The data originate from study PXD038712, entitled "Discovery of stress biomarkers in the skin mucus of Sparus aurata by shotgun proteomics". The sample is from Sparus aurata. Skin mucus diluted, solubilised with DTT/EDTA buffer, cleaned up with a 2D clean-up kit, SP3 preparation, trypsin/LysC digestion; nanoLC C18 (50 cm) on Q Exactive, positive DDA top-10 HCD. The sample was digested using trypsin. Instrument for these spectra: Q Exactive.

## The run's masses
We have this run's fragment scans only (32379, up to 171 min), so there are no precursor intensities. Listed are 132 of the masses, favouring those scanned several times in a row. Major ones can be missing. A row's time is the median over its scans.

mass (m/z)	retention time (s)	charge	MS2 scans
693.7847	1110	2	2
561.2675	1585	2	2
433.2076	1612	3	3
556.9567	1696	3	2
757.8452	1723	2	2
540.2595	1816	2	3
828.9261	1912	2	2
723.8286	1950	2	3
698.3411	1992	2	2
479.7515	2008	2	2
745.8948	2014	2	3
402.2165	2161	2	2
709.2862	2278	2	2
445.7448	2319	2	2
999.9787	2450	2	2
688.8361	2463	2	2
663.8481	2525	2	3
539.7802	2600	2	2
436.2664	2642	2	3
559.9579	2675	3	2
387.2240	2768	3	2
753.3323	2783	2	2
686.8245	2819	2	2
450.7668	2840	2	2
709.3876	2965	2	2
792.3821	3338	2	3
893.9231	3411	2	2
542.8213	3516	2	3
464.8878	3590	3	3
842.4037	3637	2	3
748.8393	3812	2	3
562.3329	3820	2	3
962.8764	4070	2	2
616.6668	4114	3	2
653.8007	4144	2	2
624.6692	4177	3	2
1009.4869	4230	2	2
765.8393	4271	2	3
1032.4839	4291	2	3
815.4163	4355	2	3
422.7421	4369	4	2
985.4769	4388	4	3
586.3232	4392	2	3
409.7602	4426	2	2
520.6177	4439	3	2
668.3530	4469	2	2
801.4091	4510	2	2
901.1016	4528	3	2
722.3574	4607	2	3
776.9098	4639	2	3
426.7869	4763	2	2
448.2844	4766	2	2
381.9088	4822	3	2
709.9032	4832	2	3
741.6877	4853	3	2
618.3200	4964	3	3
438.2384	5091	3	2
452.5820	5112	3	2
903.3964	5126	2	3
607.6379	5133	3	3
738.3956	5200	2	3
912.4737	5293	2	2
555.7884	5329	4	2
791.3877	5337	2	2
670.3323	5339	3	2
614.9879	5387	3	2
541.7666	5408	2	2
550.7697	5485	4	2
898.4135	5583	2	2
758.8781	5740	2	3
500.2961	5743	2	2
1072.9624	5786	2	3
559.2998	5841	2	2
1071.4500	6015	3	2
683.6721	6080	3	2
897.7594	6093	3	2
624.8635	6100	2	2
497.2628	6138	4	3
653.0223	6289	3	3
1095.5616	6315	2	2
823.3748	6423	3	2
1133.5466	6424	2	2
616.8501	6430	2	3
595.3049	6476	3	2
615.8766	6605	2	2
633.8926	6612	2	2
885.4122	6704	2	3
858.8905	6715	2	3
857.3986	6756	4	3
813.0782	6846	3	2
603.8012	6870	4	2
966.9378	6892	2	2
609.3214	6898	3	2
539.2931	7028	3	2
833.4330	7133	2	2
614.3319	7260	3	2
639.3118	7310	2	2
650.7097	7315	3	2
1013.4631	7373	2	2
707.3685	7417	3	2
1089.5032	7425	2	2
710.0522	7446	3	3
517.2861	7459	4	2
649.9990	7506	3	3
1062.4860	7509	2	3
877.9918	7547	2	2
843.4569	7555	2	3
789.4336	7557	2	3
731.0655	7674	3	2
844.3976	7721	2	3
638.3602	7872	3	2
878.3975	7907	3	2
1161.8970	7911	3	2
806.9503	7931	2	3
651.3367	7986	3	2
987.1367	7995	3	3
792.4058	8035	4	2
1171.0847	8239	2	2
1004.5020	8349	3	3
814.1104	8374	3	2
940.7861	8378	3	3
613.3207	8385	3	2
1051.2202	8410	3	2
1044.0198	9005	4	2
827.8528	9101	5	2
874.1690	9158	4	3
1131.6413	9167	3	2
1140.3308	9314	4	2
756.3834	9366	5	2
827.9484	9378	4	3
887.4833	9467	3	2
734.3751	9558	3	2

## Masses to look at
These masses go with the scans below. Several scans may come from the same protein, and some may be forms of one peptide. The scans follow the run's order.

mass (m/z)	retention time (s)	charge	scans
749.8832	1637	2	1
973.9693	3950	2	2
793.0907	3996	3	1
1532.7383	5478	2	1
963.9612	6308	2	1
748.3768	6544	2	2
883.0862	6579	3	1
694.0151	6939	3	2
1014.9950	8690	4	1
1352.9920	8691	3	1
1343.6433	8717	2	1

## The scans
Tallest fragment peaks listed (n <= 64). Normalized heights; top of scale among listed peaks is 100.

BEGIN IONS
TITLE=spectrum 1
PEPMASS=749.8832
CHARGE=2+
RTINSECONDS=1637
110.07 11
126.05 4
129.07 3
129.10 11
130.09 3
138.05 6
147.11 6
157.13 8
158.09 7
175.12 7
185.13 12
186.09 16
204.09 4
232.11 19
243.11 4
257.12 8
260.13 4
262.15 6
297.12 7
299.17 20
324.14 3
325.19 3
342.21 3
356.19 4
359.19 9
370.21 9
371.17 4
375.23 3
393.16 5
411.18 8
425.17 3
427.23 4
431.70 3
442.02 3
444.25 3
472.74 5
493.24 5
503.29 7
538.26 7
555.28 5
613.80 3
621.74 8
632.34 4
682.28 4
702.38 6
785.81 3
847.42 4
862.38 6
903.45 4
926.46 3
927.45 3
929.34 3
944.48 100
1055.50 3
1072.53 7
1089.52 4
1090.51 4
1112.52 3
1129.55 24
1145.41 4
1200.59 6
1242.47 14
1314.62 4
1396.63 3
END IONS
Match: LANAGQPSQEQLSR, high
Source protein: Si:dkey-219e21.4 (si:dkey-219e21.4, A0A671XPJ2)
Marked peaks: 175.12 -> y1 | 262.15 -> y2 | 375.23 -> y3 | 503.29 -> y4 | 632.34 -> y5 | 847.42 -> y7 | 944.48 -> y8 | 472.74 -> y8^2+ | 1072.53 -> y9 | 1129.55 -> y10 | 1200.59 -> y11 | 1314.62 -> y12 | 185.13 -> b2 | 299.17 -> b3 | 370.21 -> b4 | 427.23 -> b5 | 555.28 -> b6 | 158.09 -> y1-NH3 | 926.46 -> y8-H2O | 927.45 -> y8-NH3 | 1055.50 -> y9-NH3 | 1112.52 -> y10-NH3 | 538.26 -> b6-NH3 | 157.13 -> a2 | 342.21 -> a4 | 129.07 -> internal AG | 186.09 -> internal AN | 243.11 -> internal NAG | 257.12 -> internal ANA | 371.17 -> internal NAGQ

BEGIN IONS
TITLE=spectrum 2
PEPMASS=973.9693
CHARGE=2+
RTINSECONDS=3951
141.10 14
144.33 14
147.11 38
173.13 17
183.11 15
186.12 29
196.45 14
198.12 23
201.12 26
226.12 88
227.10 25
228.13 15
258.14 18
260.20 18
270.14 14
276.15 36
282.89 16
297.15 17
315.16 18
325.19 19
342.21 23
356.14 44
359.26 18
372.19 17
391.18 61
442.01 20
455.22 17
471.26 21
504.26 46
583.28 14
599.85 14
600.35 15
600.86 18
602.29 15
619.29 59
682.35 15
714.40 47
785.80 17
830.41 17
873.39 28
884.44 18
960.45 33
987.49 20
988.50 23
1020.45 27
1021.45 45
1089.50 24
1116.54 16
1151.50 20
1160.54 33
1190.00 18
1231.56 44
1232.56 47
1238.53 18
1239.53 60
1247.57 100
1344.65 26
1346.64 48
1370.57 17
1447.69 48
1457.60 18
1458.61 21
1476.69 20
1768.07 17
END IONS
Match: GGLSGQTVSAENNIDIDEK, high
Source protein: Eukaryotic translation initiation factor 4E family member 3 (EIF4E3, A0A671XNK0)
Marked peaks: 147.11 -> y1 | 276.15 -> y2 | 391.18 -> y3 | 504.26 -> y4 | 619.29 -> y5 | 960.45 -> y8 | 1089.50 -> y9 | 1160.54 -> y10 | 1247.57 -> y11 | 1346.64 -> y12 | 1447.69 -> y13 | 228.13 -> b3 | 315.16 -> b4 | 372.19 -> b5 | 258.14 -> y2-H2O | 297.15 -> b4-H2O | 583.28 -> b7-H2O | 682.35 -> b8-H2O

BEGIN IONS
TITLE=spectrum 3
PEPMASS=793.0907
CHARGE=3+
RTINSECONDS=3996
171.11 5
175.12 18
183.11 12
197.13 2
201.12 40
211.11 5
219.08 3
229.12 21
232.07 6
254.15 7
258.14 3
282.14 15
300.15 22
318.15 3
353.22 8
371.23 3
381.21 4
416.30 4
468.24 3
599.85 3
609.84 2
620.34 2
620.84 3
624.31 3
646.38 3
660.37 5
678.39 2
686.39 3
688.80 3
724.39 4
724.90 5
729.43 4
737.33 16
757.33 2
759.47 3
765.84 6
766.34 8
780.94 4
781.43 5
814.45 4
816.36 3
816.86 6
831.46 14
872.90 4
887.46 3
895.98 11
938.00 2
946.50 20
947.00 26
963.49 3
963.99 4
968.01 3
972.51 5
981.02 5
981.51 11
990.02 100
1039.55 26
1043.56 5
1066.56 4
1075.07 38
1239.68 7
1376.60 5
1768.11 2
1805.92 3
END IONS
Match: EVAVSTETLQTSRSEITEIKR, high
Source protein: Keratin, type I cytoskeletal 13-like (LOC115575999, A0A671WEC4) (or a close relative)
Marked peaks: 175.12 -> y1 | 416.30 -> y3 | 646.38 -> y5 | 759.47 -> y6 | 609.84 -> y10^2+ | 660.37 -> y11^2+ | 724.39 -> y12^2+ | 780.94 -> y13^2+ | 831.46 -> y14^2+ | 895.98 -> y15^2+ | 946.50 -> y16^2+ | 990.02 -> y17^2+ | 1039.55 -> y18^2+ | 1075.07 -> y19^2+ | 229.12 -> b2 | 300.15 -> b3 | 887.46 -> y15-NH3^2+ | 938.00 -> y16-NH3^2+ | 981.02 -> y17-H2O^2+ | 981.51 -> y17-NH3^2+ | 1066.56 -> y19-NH3^2+ | 211.11 -> b2-H2O | 282.14 -> b3-H2O | 381.21 -> b4-H2O | 468.24 -> b5-H2O | 201.12 -> a2 | 171.11 -> internal VA | 258.14 -> internal AVS | 353.22 -> internal EIK-H2O | 371.23 -> internal EIK | 724.90 -> y12^2+ 13C | 781.43 -> y13^2+ 13C | 947.00 -> y16^2+ 13C

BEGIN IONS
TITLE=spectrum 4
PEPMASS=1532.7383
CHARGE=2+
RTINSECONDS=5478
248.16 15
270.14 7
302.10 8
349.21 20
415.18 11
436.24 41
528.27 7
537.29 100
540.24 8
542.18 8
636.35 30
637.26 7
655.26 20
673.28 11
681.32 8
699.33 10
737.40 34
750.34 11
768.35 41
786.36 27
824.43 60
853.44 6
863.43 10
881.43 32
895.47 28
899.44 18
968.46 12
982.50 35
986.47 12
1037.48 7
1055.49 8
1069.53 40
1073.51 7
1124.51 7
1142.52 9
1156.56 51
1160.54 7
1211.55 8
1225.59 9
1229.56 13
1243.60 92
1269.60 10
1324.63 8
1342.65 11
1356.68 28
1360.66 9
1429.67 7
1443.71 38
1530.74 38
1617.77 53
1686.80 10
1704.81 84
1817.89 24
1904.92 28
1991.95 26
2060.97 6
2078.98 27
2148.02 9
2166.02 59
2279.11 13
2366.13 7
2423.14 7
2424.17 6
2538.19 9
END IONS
Match: LLDGEGGGSISSSSLSSSSLSSSSASTVTSTTK, high
Source protein: Keratin, type I cytoskeletal 13-like (LOC115575999, A0A671WEC4) (or a close relative)
Marked peaks: 248.16 -> y2 | 349.21 -> y3 | 436.24 -> y4 | 537.29 -> y5 | 636.35 -> y6 | 737.40 -> y7 | 824.43 -> y8 | 895.47 -> y9 | 982.50 -> y10 | 1069.53 -> y11 | 1156.56 -> y12 | 1243.60 -> y13 | 1356.68 -> y14 | 1443.71 -> y15 | 1530.74 -> y16 | 1617.77 -> y17 | 1704.81 -> y18 | 1817.89 -> y19 | 1904.92 -> y20 | 1991.95 -> y21 | 2078.98 -> y22 | 2166.02 -> y23 | 2279.11 -> y24 | 2366.13 -> y25 | 2423.14 -> y26 | 528.27 -> b5 | 699.33 -> b8 | 786.36 -> b9 | 899.44 -> b10 | 986.47 -> b11 | 1073.51 -> b12 | 1160.54 -> b13 | 1360.66 -> b15 | 1225.59 -> y13-H2O | 1686.80 -> y18-H2O | 2060.97 -> y22-H2O | 2148.02 -> y23-H2O | 681.32 -> b8-H2O | 768.35 -> b9-H2O | 881.43 -> b10-H2O | 968.46 -> b11-H2O | 1055.49 -> b12-H2O | 1142.52 -> b13-H2O | 1229.56 -> b14-H2O | 1342.65 -> b15-H2O | 1429.67 -> b16-H2O | 302.10 -> internal DGE | 415.18 -> internal LDGE

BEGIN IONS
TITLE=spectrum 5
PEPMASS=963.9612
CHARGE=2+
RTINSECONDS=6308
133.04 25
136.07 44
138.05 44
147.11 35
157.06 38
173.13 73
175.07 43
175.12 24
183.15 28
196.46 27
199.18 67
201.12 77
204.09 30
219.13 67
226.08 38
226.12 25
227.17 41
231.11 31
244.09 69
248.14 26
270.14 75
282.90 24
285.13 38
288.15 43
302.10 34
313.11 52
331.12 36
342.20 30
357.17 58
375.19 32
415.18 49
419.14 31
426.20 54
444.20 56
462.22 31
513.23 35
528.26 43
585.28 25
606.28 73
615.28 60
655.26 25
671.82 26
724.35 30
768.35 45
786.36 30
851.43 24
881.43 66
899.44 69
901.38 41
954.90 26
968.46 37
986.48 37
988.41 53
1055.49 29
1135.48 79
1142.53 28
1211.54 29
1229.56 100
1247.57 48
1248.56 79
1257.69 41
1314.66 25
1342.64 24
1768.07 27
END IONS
Against scan 4, this peptide measures about 1137.55 Da lighter. Recurring here: that scan's b5, b9, b10 and b11.
Match: LLDGEGGGSISSSSLSSSSLS, fairly high
Source protein: Keratin, type I cytoskeletal 13-like (LOC115575999, A0A671WEC4) (or a close relative)
Marked peaks: 219.13 -> y2 | 1342.64 -> y15 | 227.17 -> b2 | 342.20 -> b3 | 528.26 -> b5 | 585.28 -> b6 | 786.36 -> b9 | 899.44 -> b10 | 986.48 -> b11 | 1247.57 -> b14 | 201.12 -> y2-H2O | 288.15 -> y3-H2O | 375.19 -> y4-H2O | 462.22 -> y5-H2O | 768.35 -> b9-H2O | 881.43 -> b10-H2O | 968.46 -> b11-H2O | 1055.49 -> b12-H2O | 1142.53 -> b13-H2O | 1229.56 -> b14-H2O | 199.18 -> a2 | 226.08 -> internal GEG-H2O | 244.09 -> internal GEG | 302.10 -> internal DGE | 415.18 -> internal LDGE

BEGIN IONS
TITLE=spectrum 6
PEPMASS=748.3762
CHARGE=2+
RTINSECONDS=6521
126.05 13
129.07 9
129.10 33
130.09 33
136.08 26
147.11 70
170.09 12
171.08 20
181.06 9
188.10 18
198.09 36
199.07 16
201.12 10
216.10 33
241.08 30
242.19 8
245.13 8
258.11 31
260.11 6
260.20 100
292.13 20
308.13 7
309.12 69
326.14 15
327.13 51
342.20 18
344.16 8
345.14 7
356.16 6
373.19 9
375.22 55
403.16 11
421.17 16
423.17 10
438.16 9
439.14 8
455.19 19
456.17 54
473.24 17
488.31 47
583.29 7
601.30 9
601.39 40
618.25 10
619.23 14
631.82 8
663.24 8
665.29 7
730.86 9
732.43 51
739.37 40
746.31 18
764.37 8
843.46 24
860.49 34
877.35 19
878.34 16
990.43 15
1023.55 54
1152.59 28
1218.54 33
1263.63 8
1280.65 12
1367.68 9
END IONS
Match: QSQEYQMLLDIK, high
Source protein: Keratin, type I cytoskeletal 13-like (LOC115575999, A0A671WEC4) (or a close relative)
Marked peaks: 147.11 -> y1 | 260.20 -> y2 | 375.22 -> y3 | 488.31 -> y4 | 601.39 -> y5 | 732.43 -> y6 | 860.49 -> y7 | 1023.55 -> y8 | 1152.59 -> y9 | 1280.65 -> y10 | 1367.68 -> y11 | 216.10 -> b2 | 344.16 -> b3 | 129.10 -> y1-H2O | 130.09 -> y1-NH3 | 242.19 -> y2-H2O | 843.46 -> y7-NH3 | 1263.63 -> y10-NH3 | 631.82 -> y10-H2O^2+ | 198.09 -> b2-H2O | 199.07 -> b2-NH3 | 326.14 -> b3-H2O | 327.13 -> b3-NH3 | 455.19 -> b4-H2O | 456.17 -> b4-NH3 | 618.25 -> b5-H2O | 619.23 -> b5-NH3 | 746.31 -> b6-H2O | 877.35 -> b7-H2O | 878.34 -> b7-NH3 | 990.43 -> b8-H2O | 1218.54 -> b10-H2O | 188.10 -> a2 | 739.37 -> prec-H2O^2+ | 245.13 -> internal ML | 258.11 -> internal QE | 260.11 -> internal QM | 292.13 -> internal YQ | 342.20 -> internal LLD | 345.14 -> internal SQE | 373.19 -> internal QML | 403.16 -> internal QEY-H2O | 421.17 -> internal QEY | 423.17 -> internal YQM | 473.24 -> internal MLLD | 136.08 -> Y immonium

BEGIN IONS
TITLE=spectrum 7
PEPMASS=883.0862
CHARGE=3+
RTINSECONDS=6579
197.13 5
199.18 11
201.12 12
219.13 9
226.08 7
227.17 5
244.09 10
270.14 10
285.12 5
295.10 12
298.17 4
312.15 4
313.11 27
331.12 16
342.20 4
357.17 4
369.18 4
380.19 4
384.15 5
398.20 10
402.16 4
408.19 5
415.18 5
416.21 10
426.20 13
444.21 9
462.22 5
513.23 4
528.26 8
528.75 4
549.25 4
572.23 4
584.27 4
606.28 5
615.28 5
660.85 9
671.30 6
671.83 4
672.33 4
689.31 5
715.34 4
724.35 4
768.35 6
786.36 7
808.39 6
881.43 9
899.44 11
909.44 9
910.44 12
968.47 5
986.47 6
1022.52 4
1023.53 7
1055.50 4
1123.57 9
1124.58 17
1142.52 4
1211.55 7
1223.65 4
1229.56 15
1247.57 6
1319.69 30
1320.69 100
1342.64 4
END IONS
Relative to scan 4, this peptide measures about 417.23 Da lighter. Shared peaks include that scan's b5, b9, b10 and b11. Moved by the same mass: scan 4's y6 to 219.13 (y2 here).
Match: LLDGEGGGSISSSSLSSSSLSSSSASTVT, fairly high
Source protein: Keratin, type I cytoskeletal 13-like (LOC115575999, A0A671WEC4) (or a close relative)
Marked peaks: 219.13 -> y2 | 227.17 -> b2 | 342.20 -> b3 | 528.26 -> b5 | 786.36 -> b9 | 899.44 -> b10 | 986.47 -> b11 | 1247.57 -> b14 | 201.12 -> y2-H2O | 768.35 -> b9-H2O | 881.43 -> b10-H2O | 968.47 -> b11-H2O | 1055.50 -> b12-H2O | 1142.52 -> b13-H2O | 1229.56 -> b14-H2O | 1342.64 -> b15-H2O | 199.18 -> a2 | 226.08 -> internal GEG-H2O | 244.09 -> internal GEG | 415.18 -> internal LDGE

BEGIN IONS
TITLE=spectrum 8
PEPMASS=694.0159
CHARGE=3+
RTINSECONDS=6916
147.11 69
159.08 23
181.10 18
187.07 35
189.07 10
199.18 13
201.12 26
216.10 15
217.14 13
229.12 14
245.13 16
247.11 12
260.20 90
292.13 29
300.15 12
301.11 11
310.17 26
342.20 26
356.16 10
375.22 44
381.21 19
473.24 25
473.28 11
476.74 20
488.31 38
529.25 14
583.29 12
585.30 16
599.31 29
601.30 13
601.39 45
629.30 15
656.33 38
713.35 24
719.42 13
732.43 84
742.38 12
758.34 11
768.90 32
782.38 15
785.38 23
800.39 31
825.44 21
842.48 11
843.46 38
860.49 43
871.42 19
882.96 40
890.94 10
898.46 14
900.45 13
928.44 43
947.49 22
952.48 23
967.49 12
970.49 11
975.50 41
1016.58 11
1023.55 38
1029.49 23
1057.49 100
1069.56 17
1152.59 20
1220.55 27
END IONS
Relative to scan 6, this peptide measures about 584.29 Da heavier. The peaks in common include that scan's y2, y3, y4, y5, y6, y7, y8 and y9. Shifted by that mass: scan 6's b2 to 800.39 (b7 here), b3 to 928.44 (b8 here).
Match: ADLERQSQEYQMLLDIK, high
Source protein: Keratin, type I cytoskeletal 13-like (LOC115575999, A0A671WEC4) (or a close relative)
Marked peaks: 147.11 -> y1 | 260.20 -> y2 | 375.22 -> y3 | 488.31 -> y4 | 601.39 -> y5 | 732.43 -> y6 | 860.49 -> y7 | 1023.55 -> y8 | 1152.59 -> y9 | 890.94 -> y14^2+ | 947.49 -> y15^2+ | 187.07 -> b2 | 300.15 -> b3 | 585.30 -> b5 | 713.35 -> b6 | 800.39 -> b7 | 928.44 -> b8 | 1057.49 -> b9 | 529.25 -> b9^2+ | 1220.55 -> b10 | 842.48 -> y7-H2O | 843.46 -> y7-NH3 | 782.38 -> b7-H2O | 159.08 -> a2 | 900.45 -> a8 | 1029.49 -> a9 | 201.12 -> internal DL-CO | 216.10 -> internal QS | 217.14 -> internal ML-CO | 229.12 -> internal DL | 245.13 -> internal ML | 292.13 -> internal YQ | 342.20 -> internal LLD | 473.24 -> internal MLLD

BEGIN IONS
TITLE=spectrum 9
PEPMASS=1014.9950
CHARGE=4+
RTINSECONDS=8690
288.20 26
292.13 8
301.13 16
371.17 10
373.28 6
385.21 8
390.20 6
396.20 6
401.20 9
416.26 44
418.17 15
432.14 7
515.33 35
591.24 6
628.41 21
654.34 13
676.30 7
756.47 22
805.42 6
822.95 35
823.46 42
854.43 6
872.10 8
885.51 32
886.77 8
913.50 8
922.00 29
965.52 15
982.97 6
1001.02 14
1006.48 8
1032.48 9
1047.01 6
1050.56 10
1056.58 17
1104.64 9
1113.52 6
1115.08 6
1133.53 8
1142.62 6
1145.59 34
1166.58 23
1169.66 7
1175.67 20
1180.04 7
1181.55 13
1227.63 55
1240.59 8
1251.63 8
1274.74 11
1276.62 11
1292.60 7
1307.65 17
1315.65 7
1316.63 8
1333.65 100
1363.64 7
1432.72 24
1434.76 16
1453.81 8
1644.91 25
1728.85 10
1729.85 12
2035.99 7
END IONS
Match: ASLEGTLAETQNRYGMQLAGYQNQVGMMEEQLVQLR, fairly high
Source protein: Keratin, type I cytoskeletal 13-like (LOC115575999, A0A671WEC4) (or a close relative)
Marked peaks: 288.20 -> y2 | 416.26 -> y3 | 515.33 -> y4 | 628.41 -> y5 | 756.47 -> y6 | 885.51 -> y7 | 1145.59 -> y9 | 1276.62 -> y10 | 1333.65 -> y11 | 1432.72 -> y12 | 401.20 -> b4 | 1315.65 -> y11-H2O | 1316.63 -> y11-NH3 | 654.34 -> b7-H2O | 292.13 -> internal AGY

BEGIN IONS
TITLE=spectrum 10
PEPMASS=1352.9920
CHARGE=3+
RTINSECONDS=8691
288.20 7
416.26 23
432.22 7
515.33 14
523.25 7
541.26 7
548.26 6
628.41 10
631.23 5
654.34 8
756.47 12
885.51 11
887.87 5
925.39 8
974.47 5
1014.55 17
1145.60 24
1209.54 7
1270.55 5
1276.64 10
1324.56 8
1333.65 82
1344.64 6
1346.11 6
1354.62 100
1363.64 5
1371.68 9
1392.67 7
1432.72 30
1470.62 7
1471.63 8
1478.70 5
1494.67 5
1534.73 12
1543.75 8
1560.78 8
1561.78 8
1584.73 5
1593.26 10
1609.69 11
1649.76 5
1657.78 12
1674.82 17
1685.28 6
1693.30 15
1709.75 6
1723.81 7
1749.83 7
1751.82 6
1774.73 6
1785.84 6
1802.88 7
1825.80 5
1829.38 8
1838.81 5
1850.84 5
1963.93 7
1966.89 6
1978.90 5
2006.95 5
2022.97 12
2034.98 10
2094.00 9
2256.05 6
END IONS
The same neutral mass as scan 9, in a different charge state and at about the same time. Recurring here: that scan's y4, y5, y6, y7, y9, y10, y11 and y12.
Match: ASLEGTLAETQNRYGMQLAGYQNQVGMMEEQLVQLR, high
Source protein: Keratin, type I cytoskeletal 13-like (LOC115575999, A0A671WEC4) (or a close relative)
Marked peaks: 288.20 -> y2 | 416.26 -> y3 | 515.33 -> y4 | 628.41 -> y5 | 756.47 -> y6 | 885.51 -> y7 | 1014.55 -> y8 | 1145.60 -> y9 | 1276.64 -> y10 | 1333.65 -> y11 | 1432.72 -> y12 | 1560.78 -> y13 | 1674.82 -> y14 | 1802.88 -> y15 | 2022.97 -> y17 | 2094.00 -> y18 | 1478.70 -> y25^2+ | 1593.26 -> y27^2+ | 1657.78 -> y28^2+ | 1693.30 -> y29^2+ | 1749.83 -> y30^2+ | 1371.68 -> b13 | 1534.73 -> b14 | 1963.93 -> b18 | 2034.98 -> b19 | 1543.75 -> y13-NH3 | 1785.84 -> y15-NH3 | 974.47 -> y16-H2O^2+ | 541.26 -> b6-H2O | 654.34 -> b7-H2O | 1561.78 -> y13 13C

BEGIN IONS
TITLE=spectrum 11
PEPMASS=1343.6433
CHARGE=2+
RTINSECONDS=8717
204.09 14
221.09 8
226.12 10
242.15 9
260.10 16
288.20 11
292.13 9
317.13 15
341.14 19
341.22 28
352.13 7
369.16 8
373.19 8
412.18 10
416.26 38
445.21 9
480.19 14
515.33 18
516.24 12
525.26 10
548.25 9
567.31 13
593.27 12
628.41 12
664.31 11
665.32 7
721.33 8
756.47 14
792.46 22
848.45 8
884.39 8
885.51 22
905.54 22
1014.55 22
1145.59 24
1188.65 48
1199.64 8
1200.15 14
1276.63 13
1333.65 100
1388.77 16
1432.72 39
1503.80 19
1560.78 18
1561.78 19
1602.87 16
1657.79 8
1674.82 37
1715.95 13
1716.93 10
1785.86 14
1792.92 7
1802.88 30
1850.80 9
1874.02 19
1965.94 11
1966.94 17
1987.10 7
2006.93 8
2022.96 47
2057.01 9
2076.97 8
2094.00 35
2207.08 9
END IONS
Relative to scan 9, this peptide measures about 1370.68 Da lighter. The peaks in common include scan 9's y4, y5, y6, y7, y9, y10, y11 and y12.
Match: YGMQLAGYQNQVGMMEEQLVQLR, high
Source protein: Keratin, type I cytoskeletal 13-like (LOC115575999, A0A671WEC4) (or a close relative)
Marked peaks: 288.20 -> y2 | 416.26 -> y3 | 515.33 -> y4 | 628.41 -> y5 | 756.47 -> y6 | 885.51 -> y7 | 1014.55 -> y8 | 1145.59 -> y9 | 1276.63 -> y10 | 1333.65 -> y11 | 1432.72 -> y12 | 1560.78 -> y13 | 1674.82 -> y14 | 1802.88 -> y15 | 1965.94 -> y16 | 2022.96 -> y17 | 2094.00 -> y18 | 2207.08 -> y19 | 221.09 -> b2 | 352.13 -> b3 | 480.19 -> b4 | 593.27 -> b5 | 664.31 -> b6 | 721.33 -> b7 | 884.39 -> b8 | 1657.79 -> y14-NH3 | 1785.86 -> y15-NH3 | 2076.97 -> y18-NH3 | 242.15 -> internal QL | 260.10 -> internal MQ | 292.13 -> internal YQ | 317.13 -> internal GMQ | 341.22 -> internal QLV | 373.19 -> internal MQL | 1561.78 -> y13 13C | 1966.94 -> y16 13C

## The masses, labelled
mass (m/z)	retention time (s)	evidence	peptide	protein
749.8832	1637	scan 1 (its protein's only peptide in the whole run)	LANAGQPSQEQLSR	si:dkey-219e21.4 (rests on one peptide)
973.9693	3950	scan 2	GGLSGQTVSAENNIDIDEK	EIF4E3
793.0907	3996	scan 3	EVAVSTETLQTSRSEITEIKR	Keratin, type I cytoskeletal 13-like (A0A671WEC4) (or a close relative)
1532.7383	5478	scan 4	LLDGEGGGSISSSSLSSSSLSSSSASTVTSTTK	Keratin, type I cytoskeletal 13-like (A0A671WEC4) (or a close relative)
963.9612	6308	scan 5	LLDGEGGGSISSSSLSSSSLS	Keratin, type I cytoskeletal 13-like (A0A671WEC4) (or a close relative)
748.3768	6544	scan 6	QSQEYQMLLDIK	Keratin, type I cytoskeletal 13-like (A0A671WEC4) (or a close relative)
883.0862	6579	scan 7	LLDGEGGGSISSSSLSSSSLSSSSASTVT	Keratin, type I cytoskeletal 13-like (A0A671WEC4) (or a close relative)
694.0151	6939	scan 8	ADLERQSQEYQMLLDIK	Keratin, type I cytoskeletal 13-like (A0A671WEC4) (or a close relative)
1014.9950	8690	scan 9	ASLEGTLAETQNRYGMQLAGYQNQVGMMEEQLVQLR	Keratin, type I cytoskeletal 13-like (A0A671WEC4) (or a close relative)
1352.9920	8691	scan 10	ASLEGTLAETQNRYGMQLAGYQNQVGMMEEQLVQLR	Keratin, type I cytoskeletal 13-like (A0A671WEC4) (or a close relative)
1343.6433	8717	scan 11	YGMQLAGYQNQVGMMEEQLVQLR	Keratin, type I cytoskeletal 13-like (A0A671WEC4) (or a close relative)

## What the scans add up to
- Scans 3, 4, 5, 6, 7, 8, 9, 10 and 11: 8 peptides of Keratin, type I cytoskeletal 13-like (LOC115575999, A0A671WEC4). These scans cover residues 300-320, 337-389 and 402-434 of its 461 residues.